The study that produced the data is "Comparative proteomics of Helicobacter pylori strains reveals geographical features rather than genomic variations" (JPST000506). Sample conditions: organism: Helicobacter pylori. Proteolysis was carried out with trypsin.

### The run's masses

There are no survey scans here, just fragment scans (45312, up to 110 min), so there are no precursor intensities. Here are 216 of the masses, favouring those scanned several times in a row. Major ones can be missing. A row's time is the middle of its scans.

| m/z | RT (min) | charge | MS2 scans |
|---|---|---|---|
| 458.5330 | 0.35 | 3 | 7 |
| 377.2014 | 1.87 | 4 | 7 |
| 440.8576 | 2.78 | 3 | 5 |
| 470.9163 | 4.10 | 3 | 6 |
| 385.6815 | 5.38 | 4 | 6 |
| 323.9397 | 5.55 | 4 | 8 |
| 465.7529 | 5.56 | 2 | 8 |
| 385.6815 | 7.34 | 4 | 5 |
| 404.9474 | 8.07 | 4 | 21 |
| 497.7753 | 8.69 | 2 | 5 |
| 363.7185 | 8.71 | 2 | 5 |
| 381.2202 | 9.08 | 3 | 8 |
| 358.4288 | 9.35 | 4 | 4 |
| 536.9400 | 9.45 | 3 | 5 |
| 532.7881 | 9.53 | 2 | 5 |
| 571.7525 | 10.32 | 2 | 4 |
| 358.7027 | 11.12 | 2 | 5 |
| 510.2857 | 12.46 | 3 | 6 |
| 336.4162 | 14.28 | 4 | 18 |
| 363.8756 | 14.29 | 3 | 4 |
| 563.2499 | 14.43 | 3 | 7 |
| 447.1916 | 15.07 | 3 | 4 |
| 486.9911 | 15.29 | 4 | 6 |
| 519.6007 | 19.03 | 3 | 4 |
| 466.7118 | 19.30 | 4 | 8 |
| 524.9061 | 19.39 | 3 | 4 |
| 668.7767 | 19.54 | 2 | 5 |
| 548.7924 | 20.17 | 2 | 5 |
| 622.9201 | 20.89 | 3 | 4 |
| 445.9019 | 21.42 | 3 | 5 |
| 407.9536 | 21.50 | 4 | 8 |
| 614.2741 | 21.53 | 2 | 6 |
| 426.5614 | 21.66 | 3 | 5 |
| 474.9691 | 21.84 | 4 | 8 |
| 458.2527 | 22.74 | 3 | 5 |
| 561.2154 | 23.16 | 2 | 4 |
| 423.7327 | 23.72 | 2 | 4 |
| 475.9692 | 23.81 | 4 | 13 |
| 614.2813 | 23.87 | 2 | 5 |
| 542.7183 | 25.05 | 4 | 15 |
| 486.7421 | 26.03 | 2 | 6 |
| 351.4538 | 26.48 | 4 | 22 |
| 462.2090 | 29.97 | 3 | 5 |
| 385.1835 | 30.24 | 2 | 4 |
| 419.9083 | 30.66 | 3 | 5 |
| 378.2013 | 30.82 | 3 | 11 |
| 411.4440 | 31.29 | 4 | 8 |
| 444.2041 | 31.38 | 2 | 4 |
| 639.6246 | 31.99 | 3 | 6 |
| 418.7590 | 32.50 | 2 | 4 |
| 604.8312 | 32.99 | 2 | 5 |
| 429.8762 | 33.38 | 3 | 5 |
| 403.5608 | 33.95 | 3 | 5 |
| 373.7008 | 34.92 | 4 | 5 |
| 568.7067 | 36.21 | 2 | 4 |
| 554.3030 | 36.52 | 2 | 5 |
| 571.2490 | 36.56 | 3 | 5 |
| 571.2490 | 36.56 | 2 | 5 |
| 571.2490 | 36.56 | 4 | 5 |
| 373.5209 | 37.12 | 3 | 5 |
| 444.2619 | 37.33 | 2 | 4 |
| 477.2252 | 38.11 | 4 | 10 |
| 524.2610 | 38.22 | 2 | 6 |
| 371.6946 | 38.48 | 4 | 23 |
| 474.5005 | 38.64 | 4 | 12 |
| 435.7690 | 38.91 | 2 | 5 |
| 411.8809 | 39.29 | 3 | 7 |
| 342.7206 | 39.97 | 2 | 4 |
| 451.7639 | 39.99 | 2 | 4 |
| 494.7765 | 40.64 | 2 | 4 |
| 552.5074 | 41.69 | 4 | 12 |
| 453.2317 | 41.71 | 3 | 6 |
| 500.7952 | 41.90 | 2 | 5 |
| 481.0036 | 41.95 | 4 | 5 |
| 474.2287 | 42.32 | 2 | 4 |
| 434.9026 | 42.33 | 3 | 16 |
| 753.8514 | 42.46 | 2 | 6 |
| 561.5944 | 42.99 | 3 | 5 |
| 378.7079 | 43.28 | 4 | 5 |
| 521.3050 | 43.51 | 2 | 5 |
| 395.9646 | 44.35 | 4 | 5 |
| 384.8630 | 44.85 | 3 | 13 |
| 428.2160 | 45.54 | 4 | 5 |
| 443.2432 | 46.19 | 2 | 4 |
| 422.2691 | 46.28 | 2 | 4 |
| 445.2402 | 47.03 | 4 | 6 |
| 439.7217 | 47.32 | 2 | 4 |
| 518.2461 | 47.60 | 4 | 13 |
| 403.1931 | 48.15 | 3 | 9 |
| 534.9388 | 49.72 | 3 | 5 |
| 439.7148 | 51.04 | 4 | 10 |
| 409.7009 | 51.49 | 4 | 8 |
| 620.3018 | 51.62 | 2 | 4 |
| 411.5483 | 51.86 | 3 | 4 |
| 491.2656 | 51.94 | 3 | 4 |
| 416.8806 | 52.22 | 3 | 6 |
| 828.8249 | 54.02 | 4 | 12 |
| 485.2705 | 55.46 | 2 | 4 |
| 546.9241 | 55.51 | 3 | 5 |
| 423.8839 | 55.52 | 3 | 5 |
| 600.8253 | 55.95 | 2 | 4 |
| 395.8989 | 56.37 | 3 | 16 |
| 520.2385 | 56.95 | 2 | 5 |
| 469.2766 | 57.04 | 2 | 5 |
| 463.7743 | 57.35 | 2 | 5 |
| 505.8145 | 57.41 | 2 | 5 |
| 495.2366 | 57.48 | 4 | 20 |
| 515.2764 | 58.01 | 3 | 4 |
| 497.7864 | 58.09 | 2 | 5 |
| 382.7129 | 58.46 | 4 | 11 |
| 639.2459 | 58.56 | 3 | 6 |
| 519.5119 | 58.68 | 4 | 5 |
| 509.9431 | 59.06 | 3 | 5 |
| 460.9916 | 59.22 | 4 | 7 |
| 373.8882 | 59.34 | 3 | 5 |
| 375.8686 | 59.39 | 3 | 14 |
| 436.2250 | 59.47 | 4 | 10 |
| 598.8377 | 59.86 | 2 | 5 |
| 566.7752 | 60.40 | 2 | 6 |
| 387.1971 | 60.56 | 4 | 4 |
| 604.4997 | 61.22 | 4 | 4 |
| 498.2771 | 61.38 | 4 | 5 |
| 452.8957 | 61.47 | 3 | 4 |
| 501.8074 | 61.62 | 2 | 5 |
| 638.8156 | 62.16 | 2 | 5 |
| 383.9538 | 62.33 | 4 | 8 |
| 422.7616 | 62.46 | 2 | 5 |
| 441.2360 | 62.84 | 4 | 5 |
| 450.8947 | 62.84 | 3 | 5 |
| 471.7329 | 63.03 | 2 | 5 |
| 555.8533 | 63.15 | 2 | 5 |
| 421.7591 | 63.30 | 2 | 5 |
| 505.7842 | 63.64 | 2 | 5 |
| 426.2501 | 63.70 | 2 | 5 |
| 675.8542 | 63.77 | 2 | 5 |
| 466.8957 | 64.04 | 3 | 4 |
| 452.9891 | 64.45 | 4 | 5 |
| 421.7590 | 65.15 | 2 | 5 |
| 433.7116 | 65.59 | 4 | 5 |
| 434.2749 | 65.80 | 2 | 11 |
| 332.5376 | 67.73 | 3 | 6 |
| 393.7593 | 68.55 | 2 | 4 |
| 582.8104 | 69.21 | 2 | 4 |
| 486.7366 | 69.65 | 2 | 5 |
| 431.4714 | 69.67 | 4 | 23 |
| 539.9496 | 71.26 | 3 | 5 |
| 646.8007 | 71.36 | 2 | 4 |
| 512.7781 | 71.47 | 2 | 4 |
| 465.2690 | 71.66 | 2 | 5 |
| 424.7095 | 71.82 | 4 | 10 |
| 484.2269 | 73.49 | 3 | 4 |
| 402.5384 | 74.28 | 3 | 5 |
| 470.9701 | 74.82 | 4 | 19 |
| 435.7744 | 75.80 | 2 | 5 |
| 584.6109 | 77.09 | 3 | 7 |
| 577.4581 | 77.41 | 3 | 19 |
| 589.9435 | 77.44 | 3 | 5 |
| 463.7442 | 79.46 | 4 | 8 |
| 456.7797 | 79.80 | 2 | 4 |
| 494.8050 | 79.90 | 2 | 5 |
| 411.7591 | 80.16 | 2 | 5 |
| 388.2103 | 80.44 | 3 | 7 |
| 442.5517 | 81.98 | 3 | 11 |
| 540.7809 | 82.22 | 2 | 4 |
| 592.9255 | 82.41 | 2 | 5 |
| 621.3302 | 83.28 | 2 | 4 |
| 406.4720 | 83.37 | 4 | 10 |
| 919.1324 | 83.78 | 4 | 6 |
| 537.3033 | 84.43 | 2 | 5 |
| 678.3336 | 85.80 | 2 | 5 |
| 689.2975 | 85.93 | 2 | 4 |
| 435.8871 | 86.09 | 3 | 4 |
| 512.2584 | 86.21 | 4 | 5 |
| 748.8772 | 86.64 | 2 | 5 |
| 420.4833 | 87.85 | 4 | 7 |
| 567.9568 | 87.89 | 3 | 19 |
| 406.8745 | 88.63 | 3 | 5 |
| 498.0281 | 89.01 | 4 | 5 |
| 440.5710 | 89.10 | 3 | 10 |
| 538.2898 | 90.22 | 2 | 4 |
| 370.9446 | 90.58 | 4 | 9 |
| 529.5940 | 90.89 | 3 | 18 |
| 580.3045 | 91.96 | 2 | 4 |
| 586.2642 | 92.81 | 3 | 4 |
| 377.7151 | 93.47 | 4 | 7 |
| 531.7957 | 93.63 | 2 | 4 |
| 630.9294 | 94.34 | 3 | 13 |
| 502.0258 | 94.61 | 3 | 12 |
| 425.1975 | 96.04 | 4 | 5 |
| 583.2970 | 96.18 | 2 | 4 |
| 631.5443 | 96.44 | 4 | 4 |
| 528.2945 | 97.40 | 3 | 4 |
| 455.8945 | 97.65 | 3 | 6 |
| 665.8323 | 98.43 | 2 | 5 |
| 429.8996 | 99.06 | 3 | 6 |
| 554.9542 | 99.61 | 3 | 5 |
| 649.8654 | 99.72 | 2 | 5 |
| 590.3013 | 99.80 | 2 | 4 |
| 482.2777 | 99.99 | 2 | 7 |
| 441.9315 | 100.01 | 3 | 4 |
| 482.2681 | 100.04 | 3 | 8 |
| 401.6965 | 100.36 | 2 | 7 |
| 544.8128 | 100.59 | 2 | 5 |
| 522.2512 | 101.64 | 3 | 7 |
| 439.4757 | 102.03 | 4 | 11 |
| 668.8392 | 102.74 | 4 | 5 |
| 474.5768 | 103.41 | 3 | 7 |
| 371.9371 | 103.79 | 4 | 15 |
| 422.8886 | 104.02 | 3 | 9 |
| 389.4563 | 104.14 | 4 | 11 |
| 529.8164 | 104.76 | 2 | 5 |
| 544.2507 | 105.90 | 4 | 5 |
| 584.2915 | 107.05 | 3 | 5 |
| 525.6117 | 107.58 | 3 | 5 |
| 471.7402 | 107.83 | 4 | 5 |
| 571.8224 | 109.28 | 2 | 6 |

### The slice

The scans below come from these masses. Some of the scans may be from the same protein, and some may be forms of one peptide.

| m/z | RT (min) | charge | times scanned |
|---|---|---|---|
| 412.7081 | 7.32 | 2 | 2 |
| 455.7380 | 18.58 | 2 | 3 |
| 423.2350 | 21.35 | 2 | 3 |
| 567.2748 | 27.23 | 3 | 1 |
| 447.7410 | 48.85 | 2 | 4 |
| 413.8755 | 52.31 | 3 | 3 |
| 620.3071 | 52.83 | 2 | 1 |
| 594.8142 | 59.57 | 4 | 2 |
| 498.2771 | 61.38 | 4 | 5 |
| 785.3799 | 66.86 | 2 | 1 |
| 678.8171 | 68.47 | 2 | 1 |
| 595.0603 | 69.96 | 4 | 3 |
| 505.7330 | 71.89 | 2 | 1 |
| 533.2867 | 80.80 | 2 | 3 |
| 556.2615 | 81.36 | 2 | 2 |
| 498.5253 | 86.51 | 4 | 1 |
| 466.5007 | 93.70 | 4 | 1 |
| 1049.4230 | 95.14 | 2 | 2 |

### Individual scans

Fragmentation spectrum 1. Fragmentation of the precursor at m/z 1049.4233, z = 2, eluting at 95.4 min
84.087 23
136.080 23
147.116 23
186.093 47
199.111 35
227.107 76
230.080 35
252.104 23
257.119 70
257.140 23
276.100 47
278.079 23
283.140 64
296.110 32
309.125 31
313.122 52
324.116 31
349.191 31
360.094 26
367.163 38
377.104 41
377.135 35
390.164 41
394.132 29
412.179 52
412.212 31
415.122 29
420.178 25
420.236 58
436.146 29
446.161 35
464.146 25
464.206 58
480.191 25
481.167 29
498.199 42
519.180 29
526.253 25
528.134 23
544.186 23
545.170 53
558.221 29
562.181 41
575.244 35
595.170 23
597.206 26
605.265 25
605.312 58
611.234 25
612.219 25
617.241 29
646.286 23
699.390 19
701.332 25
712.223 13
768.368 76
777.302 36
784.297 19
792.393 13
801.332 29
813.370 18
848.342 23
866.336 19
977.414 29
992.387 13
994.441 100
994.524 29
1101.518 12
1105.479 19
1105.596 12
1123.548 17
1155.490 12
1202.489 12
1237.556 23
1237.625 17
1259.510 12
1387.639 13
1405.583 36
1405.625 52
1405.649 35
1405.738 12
Peptide call: DNM[+15.9949]QGMPANEPEYGQAMAK (probable); alternatively DNMQGM[+15.9949]PANEPEYGQAMAK (outside chance)
From: a variant or close relative of Fumarate reductase flavoprotein subunit (frdA, Q9ZMP0)
Peak assignments, assuming the first: 147.116 [y1] | 230.080 [b2] | 349.191 [y3] | 360.094 [b3-NH3] | 420.236 [y4] | 498.199 [b5-CH4SO] | 544.186 [b5-H2O] | 545.170 [b5-NH3] | 605.312 [y6] | 646.286 [y12-NH3(2+)] | 768.368 [y7] | 1237.556 [y11] | 1387.639 [y13-H2O] | 1405.649 [y13]

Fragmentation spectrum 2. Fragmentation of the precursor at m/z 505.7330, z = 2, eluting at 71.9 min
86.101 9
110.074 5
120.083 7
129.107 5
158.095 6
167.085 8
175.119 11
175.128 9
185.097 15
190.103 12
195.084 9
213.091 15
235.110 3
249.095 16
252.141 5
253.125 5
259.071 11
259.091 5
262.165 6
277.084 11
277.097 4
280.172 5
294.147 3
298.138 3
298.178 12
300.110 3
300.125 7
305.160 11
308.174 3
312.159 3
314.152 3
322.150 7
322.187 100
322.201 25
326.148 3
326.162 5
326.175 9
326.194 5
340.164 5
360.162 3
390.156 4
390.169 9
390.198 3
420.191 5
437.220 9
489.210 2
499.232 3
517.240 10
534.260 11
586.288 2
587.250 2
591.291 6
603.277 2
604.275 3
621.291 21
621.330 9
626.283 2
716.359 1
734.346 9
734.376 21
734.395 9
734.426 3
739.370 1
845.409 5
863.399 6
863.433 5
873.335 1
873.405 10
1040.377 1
Peptide call: M[+15.9949]EISPDFR (secure)
From: Fumarate reductase flavoprotein subunit (frdA, Q9ZMP0)
Peak assignments: 120.083 [Imm-F] | 158.095 [y1-NH3] | 175.119 [y1] | 249.095 [a2] | 259.071 [b2-H2O] | 277.084 [b2] | 298.178 [int(ISP)] | 305.160 [y2-NH3] | 322.187 [y2] | 390.169 [b3] | 420.191 [y3-NH3] | 437.220 [y3] | 517.240 [y4-NH3] | 534.260 [y4] | 603.277 [y5-H2O] | 604.275 [y5-NH3] | 621.291 [y5] | 716.359 [y6-H2O] | 734.376 [y6] | 845.409 [y7-H2O] | 863.433 [y7]

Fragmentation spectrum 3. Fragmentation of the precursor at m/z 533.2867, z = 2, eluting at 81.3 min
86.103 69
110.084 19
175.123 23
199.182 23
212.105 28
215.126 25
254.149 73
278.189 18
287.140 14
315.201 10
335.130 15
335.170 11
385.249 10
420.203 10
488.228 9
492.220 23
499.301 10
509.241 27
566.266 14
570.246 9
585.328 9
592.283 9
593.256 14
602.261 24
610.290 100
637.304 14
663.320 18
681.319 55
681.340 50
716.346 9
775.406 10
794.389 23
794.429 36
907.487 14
Peptide call: GTLLATGGYGR (secure)
From: Fumarate reductase flavoprotein subunit (frdA, Q9ZMP0)
Peak assignments: 254.149 [b3-H2O] | 385.249 [b4] | 492.220 [y5-NH3] | 509.241 [y5] | 592.283 [y6-H2O] | 593.256 [y6-NH3] | 610.290 [y6] | 663.320 [y7-H2O] | 681.340 [y7] | 794.429 [y8] | 907.487 [y9]

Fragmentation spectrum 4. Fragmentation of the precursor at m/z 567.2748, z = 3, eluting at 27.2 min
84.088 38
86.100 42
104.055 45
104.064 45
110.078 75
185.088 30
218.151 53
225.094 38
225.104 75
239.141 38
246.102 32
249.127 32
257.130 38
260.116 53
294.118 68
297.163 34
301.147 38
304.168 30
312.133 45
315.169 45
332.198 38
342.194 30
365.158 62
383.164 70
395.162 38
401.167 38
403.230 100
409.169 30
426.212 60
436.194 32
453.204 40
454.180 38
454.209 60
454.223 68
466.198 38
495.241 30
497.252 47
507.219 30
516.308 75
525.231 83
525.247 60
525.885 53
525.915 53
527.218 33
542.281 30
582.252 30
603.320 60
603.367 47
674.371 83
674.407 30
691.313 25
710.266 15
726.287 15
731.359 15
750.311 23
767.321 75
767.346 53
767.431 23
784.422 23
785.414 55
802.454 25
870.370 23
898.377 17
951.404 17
Peptide call: SHSAAAQGGMQASLANAK (secure)
From: Fumarate reductase flavoprotein subunit (frdA, Q9ZMP0)
Peak assignments: 104.055 [Imm-M] | 218.151 [y2] | 225.094 [b2] | 294.118 [b3-H2O] | 312.133 [b3] | 315.169 [y3-NH3] | 332.198 [y3] | 365.158 [b4-H2O] | 383.164 [b4] | 403.230 [y4] | 426.212 [a5] | 436.194 [b5-H2O] | 454.209 [b5] | 497.252 [a6] | 516.308 [y5] | 525.247 [b6] | 674.371 [y7] | 750.311 [b9-NH3] | 767.346 [b9] | 784.422 [y8-H2O] | 785.414 [y8-NH3] | 802.454 [y8] | 898.377 [b10]

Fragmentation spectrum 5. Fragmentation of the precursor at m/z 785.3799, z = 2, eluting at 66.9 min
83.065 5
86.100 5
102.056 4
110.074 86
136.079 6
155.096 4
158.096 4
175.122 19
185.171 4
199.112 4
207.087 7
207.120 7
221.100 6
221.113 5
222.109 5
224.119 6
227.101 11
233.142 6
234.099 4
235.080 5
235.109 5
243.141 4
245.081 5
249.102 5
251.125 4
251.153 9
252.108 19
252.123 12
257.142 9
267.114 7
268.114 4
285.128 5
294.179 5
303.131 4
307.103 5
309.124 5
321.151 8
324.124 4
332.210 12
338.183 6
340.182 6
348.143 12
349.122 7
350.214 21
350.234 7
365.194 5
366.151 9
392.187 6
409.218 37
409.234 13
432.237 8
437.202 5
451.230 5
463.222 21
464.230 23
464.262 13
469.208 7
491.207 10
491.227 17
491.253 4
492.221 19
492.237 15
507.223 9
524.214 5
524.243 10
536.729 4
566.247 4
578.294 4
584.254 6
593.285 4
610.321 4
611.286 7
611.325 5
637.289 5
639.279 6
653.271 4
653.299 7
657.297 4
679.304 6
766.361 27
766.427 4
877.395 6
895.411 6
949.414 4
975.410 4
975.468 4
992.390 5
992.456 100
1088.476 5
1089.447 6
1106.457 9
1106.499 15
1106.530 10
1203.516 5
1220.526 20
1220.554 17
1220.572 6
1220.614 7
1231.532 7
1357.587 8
Peptide call: VLHNNPELEDAYR (secure)
From: Fumarate reductase flavoprotein subunit (frdA, Q9ZMP0)
Peak assignments: 110.074 [Imm-H] | 175.122 [y1] | 227.101 [int(PE)] | 252.108 [int(HN)] | 321.151 [y2-NH3] | 332.210 [b3-H2O] | 338.183 [y2] | 340.182 [int(PEL)] | 350.214 [b3] | 365.194 [int(LHN)] | 366.151 [int(HNN)] | 392.187 [y3-NH3] | 409.218 [y3] | 464.262 [b4] | 507.223 [y4-NH3] | 524.243 [y4] | 578.294 [b5] | 584.254 [int(PELED)] | 653.299 [y5] | 679.304 [y11(2+)] | 766.361 [y6] | 877.395 [y7-H2O] | 895.411 [y7] | 992.456 [y8] | 1088.476 [y9-H2O] | 1106.499 [y9] | 1203.516 [y10-NH3] | 1220.554 [y10] | 1357.587 [y11]

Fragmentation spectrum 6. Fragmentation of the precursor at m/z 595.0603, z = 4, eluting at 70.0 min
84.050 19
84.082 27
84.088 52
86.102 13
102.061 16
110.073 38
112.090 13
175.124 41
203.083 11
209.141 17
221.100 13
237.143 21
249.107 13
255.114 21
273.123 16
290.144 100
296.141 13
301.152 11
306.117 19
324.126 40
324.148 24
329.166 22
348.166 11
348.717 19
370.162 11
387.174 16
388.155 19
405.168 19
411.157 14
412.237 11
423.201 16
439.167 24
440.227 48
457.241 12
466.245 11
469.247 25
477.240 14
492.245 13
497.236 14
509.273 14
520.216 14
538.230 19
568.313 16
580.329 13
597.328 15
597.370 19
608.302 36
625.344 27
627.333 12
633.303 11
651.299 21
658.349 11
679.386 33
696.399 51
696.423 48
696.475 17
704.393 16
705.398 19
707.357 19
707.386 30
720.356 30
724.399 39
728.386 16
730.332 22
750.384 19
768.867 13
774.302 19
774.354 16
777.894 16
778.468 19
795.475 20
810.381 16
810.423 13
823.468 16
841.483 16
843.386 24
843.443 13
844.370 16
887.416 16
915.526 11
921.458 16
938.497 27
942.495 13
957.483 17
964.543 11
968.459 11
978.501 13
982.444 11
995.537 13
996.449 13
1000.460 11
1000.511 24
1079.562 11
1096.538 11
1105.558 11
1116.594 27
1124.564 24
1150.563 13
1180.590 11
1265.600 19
Peptide call: KGDRPAVVN[+0.9840]GEHVIITERDDR (probable)
From: Fumarate reductase flavoprotein subunit (frdA, Q9ZMP0)
Peak assignments: 110.073 [Imm-H] | 273.123 [y2-NH3] | 290.144 [y2] | 301.152 [b3] | 306.117 [int(GEH-H2O)] | 324.126 [int(GEH)] | 387.174 [y6-H2O(2+)] | 405.168 [y3] | 412.237 [b8(2+)] | 440.227 [b4-NH3] | 457.241 [b4] | 509.273 [y8(2+)] | 608.302 [b6-NH3] | 625.344 [b6] | 627.333 [y10(2+)] | 658.349 [b18(3+)] | 707.386 [b7-NH3] | 720.356 [y12(2+)] | 724.399 [b7] | 728.386 [b14-H2O(2+)] | 750.384 [y20(3+)] | 768.867 [y13-H2O(2+)] | 777.894 [y13(2+)] | 795.475 [a8] | 823.468 [b8] | 887.416 [y7-NH3] | 921.458 [b9-NH3] | 938.497 [b9] | 978.501 [b10-NH3] | 995.537 [b10] | 1000.511 [y8-NH3] | 1096.538 [y19(2+)] | 1116.594 [y9] | 1124.564 [b11]

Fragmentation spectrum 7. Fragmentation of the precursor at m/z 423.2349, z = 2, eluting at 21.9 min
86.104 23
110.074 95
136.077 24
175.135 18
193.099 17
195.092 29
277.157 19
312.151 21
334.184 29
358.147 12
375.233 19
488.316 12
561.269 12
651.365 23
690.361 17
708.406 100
Peptide call: HGYILSR (probable)
From: Fumarate reductase flavoprotein subunit (frdA, Q9ZMP0)
Peak assignments: 110.074 [Imm-H] | 136.077 [Imm-Y] | 277.157 [int(YI)] | 358.147 [b3] | 375.233 [y3] | 488.316 [y4] | 708.406 [y6]

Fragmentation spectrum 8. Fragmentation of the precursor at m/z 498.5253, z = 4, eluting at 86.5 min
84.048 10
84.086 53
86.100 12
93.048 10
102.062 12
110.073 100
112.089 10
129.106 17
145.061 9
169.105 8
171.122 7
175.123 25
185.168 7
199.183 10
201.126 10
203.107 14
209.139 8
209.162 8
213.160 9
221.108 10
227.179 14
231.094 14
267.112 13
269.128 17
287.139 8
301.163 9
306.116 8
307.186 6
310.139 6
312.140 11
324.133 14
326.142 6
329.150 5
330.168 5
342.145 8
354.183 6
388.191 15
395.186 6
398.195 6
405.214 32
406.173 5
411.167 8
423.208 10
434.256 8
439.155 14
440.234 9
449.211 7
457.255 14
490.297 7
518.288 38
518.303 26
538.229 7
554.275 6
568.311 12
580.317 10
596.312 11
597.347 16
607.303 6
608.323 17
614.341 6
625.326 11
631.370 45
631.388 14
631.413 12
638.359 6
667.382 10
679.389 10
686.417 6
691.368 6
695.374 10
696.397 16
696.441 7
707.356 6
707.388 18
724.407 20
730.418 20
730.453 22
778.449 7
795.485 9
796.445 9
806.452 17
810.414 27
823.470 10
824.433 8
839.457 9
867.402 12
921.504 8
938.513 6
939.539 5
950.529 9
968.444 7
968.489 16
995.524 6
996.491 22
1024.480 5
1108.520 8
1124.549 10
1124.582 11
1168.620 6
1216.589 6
Against scan 6, this peptide measures about 386.14 Da lighter. Shared peaks include scan 6's b7, b8, b9, b10 and b11. Moved by the same mass, divided by the ion's charge: that scan's y9 to 730.453 (y6 here), y10(2+) to 434.256 (y7(2+) here).
Peptide call: KGDRPAVVN[+0.9840]GEHVIITER (favoured); alternatively KGDRPAVVNGEHVIITER picked at isotope +1 (outside chance)
From: Fumarate reductase flavoprotein subunit (frdA, Q9ZMP0)
Peak assignments, assuming the first: 110.073 [Imm-H] | 203.107 [y3(2+)] | 287.139 [y2-NH3] | 307.186 [y5-H2O(2+)] | 405.214 [y3] | 434.256 [y7(2+)] | 439.155 [int(N[+0.9840]GEH)] | 457.255 [b4] | 518.288 [y4] | 554.275 [b11-NH3(2+)] | 608.323 [b6-NH3] | 614.341 [y5-NH3] | 625.326 [y11-H2O(2+)] | 631.370 [y5] | 707.388 [b7-NH3] | 724.407 [b7] | 730.453 [y6] | 795.485 [a8] | 806.452 [b8-NH3] | 823.470 [b8] | 938.513 [b9] | 995.524 [b10] | 1124.582 [b11]

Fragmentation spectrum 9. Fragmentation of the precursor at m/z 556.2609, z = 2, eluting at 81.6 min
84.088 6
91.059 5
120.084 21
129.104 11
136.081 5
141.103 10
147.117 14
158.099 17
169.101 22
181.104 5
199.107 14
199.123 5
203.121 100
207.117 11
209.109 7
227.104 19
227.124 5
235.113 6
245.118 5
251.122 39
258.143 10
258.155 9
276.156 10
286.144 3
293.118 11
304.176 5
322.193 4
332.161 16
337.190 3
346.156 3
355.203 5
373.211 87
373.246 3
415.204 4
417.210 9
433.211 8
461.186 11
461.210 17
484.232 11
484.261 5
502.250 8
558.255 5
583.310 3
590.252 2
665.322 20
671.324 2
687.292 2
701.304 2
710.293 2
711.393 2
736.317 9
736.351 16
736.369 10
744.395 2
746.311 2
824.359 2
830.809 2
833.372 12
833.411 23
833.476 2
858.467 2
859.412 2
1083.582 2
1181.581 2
Peptide call: FMPAYEPEK (secure)
From: Fumarate reductase flavoprotein subunit (frdA, Q9ZMP0)
Peak assignments: 120.084 [Imm-F] | 129.104 [y1-H2O] | 251.122 [a2] | 258.143 [y2-H2O] | 276.156 [y2] | 332.161 [int(PAY)] | 355.203 [y3-H2O] | 373.211 [y3] | 417.210 [y7(2+)] | 484.232 [y4-H2O] | 502.250 [y4] | 665.322 [y5] | 736.351 [y6] | 833.411 [y7]

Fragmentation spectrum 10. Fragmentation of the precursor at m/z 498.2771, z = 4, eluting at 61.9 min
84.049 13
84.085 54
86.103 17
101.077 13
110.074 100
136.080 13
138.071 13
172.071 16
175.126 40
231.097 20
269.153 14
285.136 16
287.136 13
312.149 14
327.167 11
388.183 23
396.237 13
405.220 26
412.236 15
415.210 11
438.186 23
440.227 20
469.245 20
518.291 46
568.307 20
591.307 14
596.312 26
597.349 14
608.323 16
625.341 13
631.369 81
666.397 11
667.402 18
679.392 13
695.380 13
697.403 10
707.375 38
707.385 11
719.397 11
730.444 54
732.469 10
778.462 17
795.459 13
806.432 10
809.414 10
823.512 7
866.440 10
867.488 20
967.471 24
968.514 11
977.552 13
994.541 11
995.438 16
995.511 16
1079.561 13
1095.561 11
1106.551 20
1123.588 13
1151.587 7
Peptide call: KGDRPAVVNGEHVIITER (probable)
From: Fumarate reductase flavoprotein subunit (frdA, Q9ZMP0)
Peak assignments: 110.074 [Imm-H] | 287.136 [y2-NH3] | 388.183 [y3-NH3] | 412.236 [b8(2+)] | 440.227 [b4-NH3] | 518.291 [y4] | 608.323 [b6-NH3] | 625.341 [b6] | 631.369 [y5] | 707.385 [b7-NH3] | 730.444 [y6] | 867.488 [y7] | 994.541 [b10] | 1106.551 [b11-NH3] | 1123.588 [b11]

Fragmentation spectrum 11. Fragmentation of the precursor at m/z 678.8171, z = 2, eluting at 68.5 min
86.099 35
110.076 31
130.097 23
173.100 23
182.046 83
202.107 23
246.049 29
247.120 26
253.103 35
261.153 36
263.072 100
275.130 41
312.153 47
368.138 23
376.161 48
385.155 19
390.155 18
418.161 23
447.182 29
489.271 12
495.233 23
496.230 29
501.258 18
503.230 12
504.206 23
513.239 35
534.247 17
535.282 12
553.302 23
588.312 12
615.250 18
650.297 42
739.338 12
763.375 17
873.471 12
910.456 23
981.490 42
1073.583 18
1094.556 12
Peptide call: DM[+15.9949]LAFIHHDNK (probable); alternatively DM[+15.9949]LAFIHHNDK (outside chance)
From: Fumarate reductase flavoprotein subunit (frdA, Q9ZMP0)
Peak assignments, assuming the first: 86.099 [Imm-L/I] | 261.153 [y2] | 263.072 [b2] | 312.153 [b3-CH4SO] | 376.161 [b3] | 447.182 [b4] | 495.233 [y4-H2O] | 503.230 [int(IHHD)] | 513.239 [y4] | 650.297 [y5] | 763.375 [y6] | 910.456 [y7] | 981.490 [y8] | 1094.556 [y9]

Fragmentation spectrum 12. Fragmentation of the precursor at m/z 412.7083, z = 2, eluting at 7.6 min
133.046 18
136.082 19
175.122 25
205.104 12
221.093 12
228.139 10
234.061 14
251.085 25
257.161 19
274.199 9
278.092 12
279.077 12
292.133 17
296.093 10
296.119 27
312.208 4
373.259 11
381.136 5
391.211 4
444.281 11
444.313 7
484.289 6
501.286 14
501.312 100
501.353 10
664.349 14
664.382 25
Peptide call: C[+57.0215]YGAVVR (probable)
From: Fumarate reductase flavoprotein subunit (frdA, Q9ZMP0)
Peak assignments: 257.161 [y2-NH3] | 373.259 [y3] | 484.289 [y5-NH3] | 501.312 [y5] | 664.382 [y6]

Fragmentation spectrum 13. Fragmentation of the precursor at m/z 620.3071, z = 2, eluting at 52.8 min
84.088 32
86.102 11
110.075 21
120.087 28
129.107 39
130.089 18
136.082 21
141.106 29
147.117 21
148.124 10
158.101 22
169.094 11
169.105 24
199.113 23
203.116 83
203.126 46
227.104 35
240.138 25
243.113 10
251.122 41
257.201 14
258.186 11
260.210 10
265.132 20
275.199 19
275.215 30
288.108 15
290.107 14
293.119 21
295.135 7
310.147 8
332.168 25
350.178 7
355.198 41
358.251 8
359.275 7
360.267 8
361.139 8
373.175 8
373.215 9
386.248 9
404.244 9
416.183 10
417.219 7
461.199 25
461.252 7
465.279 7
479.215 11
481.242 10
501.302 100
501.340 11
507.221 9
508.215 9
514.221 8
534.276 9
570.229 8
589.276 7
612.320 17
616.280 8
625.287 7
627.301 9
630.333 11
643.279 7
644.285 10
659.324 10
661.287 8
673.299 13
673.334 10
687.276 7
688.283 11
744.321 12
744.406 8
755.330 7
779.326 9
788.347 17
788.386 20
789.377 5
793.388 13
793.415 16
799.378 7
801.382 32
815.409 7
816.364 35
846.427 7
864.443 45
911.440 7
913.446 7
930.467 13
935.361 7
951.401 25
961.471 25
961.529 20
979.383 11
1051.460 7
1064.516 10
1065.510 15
Compared with scan 9, the neutral mass is about 128.09 Da heavier. Moved by the same mass: that scan's y2 to 404.244 (y3 here), y3 to 501.302 (y4 here), y4 to 630.333 (y5 here), y5 to 793.415 (y6 here), y6 to 864.443 (y7 here).
Peptide call: FMPAYEPEKK (probable)
From: Fumarate reductase flavoprotein subunit (frdA, Q9ZMP0)
Peak assignments: 251.122 [a2] | 404.244 [y3] | 501.302 [y4] | 630.333 [y5] | 793.415 [y6] | 846.427 [y7-H2O] | 864.443 [y7]

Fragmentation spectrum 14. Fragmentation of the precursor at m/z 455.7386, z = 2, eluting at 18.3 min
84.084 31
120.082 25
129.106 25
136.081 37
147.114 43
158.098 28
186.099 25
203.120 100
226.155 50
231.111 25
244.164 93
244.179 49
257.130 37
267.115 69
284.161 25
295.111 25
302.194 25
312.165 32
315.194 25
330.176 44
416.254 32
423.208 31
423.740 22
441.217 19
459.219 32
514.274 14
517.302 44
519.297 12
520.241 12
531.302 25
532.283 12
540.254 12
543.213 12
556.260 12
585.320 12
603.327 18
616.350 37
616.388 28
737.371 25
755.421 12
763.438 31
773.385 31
Peptide call: M[+15.9949]FVTTAPK (secure)
From: Fumarate reductase flavoprotein subunit (frdA, Q9ZMP0)
Peak assignments: 120.082 [Imm-F] | 147.114 [y1] | 226.155 [y2-H2O] | 244.164 [y2] | 267.115 [a2] | 295.111 [b2] | 416.254 [y4] | 423.740 [prec-CH4SO(2+)] | 517.302 [y5] | 532.283 [b5-CH4SO] | 763.438 [y7]

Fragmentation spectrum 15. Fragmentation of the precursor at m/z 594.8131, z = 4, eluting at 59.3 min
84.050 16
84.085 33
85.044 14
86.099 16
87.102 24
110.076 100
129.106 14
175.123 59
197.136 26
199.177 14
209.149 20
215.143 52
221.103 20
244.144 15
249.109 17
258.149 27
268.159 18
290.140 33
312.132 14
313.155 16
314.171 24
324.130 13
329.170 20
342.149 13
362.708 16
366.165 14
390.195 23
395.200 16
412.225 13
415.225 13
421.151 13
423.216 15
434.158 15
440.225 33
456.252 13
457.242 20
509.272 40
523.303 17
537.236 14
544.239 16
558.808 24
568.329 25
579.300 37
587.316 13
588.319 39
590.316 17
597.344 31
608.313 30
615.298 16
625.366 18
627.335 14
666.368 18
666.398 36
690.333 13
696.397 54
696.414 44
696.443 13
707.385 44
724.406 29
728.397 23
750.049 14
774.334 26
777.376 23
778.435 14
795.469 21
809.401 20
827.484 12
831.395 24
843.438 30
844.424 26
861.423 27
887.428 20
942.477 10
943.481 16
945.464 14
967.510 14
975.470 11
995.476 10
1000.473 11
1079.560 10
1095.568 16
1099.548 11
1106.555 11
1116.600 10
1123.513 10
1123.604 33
Relative to scan 6, this peptide measures about 0.99 Da lighter. The peaks in common include scan 6's b7, y2, y8(2+), y9 and y10(2+). Moved by the same mass, divided by the ion's charge: that scan's y20(3+) to 750.049.
Peptide call: KGDRPAVVNGEHVIITERDDR (probable)
From: Fumarate reductase flavoprotein subunit (frdA, Q9ZMP0)
Peak assignments: 86.099 [Imm-L/I] | 290.140 [y2] | 324.130 [int(GEH)] | 362.708 [b7(2+)] | 440.225 [b4-NH3] | 509.272 [y8(2+)] | 544.239 [y4-NH3] | 558.808 [y9(2+)] | 590.316 [prec-H2O(4+)] | 608.313 [y16(3+)] | 627.335 [y10(2+)] | 696.414 [a7] | 707.385 [b7-NH3] | 724.406 [b7] | 728.397 [b14-NH3(2+)] | 750.049 [y20(3+)] | 774.334 [y6-NH3] | 777.376 [y13(2+)] | 887.428 [y7-NH3] | 1106.555 [b11-NH3] | 1116.600 [y9] | 1123.604 [b11]

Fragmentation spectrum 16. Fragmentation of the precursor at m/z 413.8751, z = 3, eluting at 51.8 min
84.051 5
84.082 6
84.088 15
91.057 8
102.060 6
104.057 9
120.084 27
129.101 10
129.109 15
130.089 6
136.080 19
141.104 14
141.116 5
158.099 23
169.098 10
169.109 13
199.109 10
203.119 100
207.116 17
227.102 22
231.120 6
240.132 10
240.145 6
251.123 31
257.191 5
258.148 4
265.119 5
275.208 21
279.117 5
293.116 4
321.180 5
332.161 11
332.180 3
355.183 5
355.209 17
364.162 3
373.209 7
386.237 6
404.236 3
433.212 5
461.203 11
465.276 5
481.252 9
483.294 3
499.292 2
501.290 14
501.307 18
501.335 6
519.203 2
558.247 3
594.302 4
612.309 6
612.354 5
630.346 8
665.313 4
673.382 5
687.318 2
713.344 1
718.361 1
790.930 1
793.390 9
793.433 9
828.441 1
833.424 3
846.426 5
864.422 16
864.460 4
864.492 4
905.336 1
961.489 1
Same neutral mass as scan 13, in a different charge state. Recurring here: scan 13's y4, y5 and y7.
Peptide call: FMPAYEPEKK (secure)
From: Fumarate reductase flavoprotein subunit (frdA, Q9ZMP0)
Peak assignments: 84.082 [Imm-K-NH3] | 129.101 [y1-H2O] | 251.123 [a2] | 275.208 [y2] | 279.117 [b2] | 386.237 [y3-H2O] | 481.252 [y8(2+)] | 483.294 [y4-H2O] | 501.307 [y4] | 630.346 [y5] | 846.426 [y7-H2O] | 864.460 [y7] | 961.489 [y8]

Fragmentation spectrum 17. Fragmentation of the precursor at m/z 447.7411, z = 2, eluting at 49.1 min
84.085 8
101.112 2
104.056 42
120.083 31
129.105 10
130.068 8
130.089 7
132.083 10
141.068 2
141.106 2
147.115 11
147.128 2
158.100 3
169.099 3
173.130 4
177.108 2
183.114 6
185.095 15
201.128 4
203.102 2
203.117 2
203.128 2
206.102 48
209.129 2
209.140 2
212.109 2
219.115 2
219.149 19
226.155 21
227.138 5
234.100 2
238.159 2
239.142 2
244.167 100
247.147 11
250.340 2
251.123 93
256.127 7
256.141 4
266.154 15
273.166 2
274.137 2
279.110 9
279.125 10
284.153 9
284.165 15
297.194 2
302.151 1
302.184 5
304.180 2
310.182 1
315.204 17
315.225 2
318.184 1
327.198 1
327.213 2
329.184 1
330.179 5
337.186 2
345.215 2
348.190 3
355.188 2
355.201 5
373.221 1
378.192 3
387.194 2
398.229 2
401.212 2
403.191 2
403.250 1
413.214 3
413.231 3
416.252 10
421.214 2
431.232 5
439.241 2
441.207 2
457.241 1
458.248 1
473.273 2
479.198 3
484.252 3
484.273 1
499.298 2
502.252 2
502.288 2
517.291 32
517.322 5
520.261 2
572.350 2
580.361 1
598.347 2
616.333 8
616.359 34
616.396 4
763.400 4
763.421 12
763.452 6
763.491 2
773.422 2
Compared with scan 14, the neutral mass is about 16.00 Da lighter. Recurring here: that scan's y1, y2, y4, y5 and y7.
Peptide call: MFVTTAPK (secure)
From: Fumarate reductase flavoprotein subunit (frdA, Q9ZMP0)
Peak assignments: 120.083 [Imm-F] | 129.105 [y1-H2O] | 147.115 [y1] | 169.099 [int(AP)] | 203.102 [int(TT)] | 219.149 [int(FV-CO)] | 226.155 [y2-H2O] | 227.138 [y2-NH3] | 244.167 [y2] | 247.147 [int(FV)] | 251.123 [a2] | 297.194 [y3-H2O] | 315.204 [y3] | 373.221 [y7-H2O(2+)] | 378.192 [b3] | 416.252 [y4] | 517.291 [y5] | 598.347 [y6-H2O] | 616.359 [y6] | 763.421 [y7]

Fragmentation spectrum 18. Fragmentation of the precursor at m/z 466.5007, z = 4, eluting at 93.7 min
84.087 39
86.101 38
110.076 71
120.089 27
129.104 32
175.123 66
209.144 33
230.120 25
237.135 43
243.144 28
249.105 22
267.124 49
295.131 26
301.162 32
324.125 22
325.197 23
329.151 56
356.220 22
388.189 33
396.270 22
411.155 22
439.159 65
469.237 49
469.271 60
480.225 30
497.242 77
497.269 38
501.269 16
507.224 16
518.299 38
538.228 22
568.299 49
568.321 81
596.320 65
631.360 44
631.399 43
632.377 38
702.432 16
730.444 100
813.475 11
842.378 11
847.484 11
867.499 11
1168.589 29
Compared with scan 10, this peptide measures about 127.11 Da lighter. The peaks in common include that scan's y4, y6 and y7.
Peptide call: GDRPAVVN[+0.9840]GEHVIITER (favoured); alternatively GDRPAVVNGEHVIITER picked at isotope +1 (outside chance)
From: Fumarate reductase flavoprotein subunit (frdA, Q9ZMP0)
Peak assignments, assuming the first: 301.162 [a3] | 325.197 [int(RPA)] | 329.151 [b3] | 388.189 [y3-NH3] | 480.225 [b5-NH3] | 497.242 [b5] | 501.269 [y4-NH3] | 518.299 [y4] | 568.321 [a6] | 596.320 [b6] | 730.444 [y6] | 867.499 [y7] | 1168.589 [y10]

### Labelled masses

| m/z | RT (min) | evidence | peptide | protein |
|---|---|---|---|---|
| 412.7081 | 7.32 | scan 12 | C[+57.0215]YGAVVR | frdA |
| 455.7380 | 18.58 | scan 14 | M[+15.9949]FVTTAPK | frdA |
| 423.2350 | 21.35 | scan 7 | HGYILSR | frdA |
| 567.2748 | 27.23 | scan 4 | SHSAAAQGGMQASLANAK | frdA |
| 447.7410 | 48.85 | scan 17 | MFVTTAPK | frdA |
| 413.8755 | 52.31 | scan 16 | FMPAYEPEKK | frdA |
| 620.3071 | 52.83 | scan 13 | FMPAYEPEKK | frdA |
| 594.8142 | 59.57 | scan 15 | KGDRPAVVNGEHVIITERDDR | frdA |
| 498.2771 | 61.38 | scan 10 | KGDRPAVVNGEHVIITER | frdA |
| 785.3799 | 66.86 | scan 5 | VLHNNPELEDAYR | frdA |
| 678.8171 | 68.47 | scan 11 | DM[+15.9949]LAFIHHDNK | frdA |
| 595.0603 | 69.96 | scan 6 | KGDRPAVVN[+0.9840]GEHVIITERDDR | frdA |
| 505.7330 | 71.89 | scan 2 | M[+15.9949]EISPDFR | frdA |
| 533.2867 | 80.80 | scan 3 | GTLLATGGYGR | frdA |
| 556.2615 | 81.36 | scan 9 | FMPAYEPEK | frdA |
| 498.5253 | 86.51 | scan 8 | KGDRPAVVN[+0.9840]GEHVIITER (uncertain) | frdA |
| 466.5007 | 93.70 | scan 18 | GDRPAVVN[+0.9840]GEHVIITER (uncertain) | frdA |
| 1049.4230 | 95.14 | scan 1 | DNM[+15.9949]QGMPANEPEYGQAMAK (site uncertain) | a variant or close relative of frdA |

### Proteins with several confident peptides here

- Scans 1, 2, 3, 4, 5, 6, 7, 8, 9, 10, 11, 12, 13, 14, 15, 16, 17 and 18: 14 peptides of Fumarate reductase flavoprotein subunit (frdA, Q9ZMP0) or of its close relatives.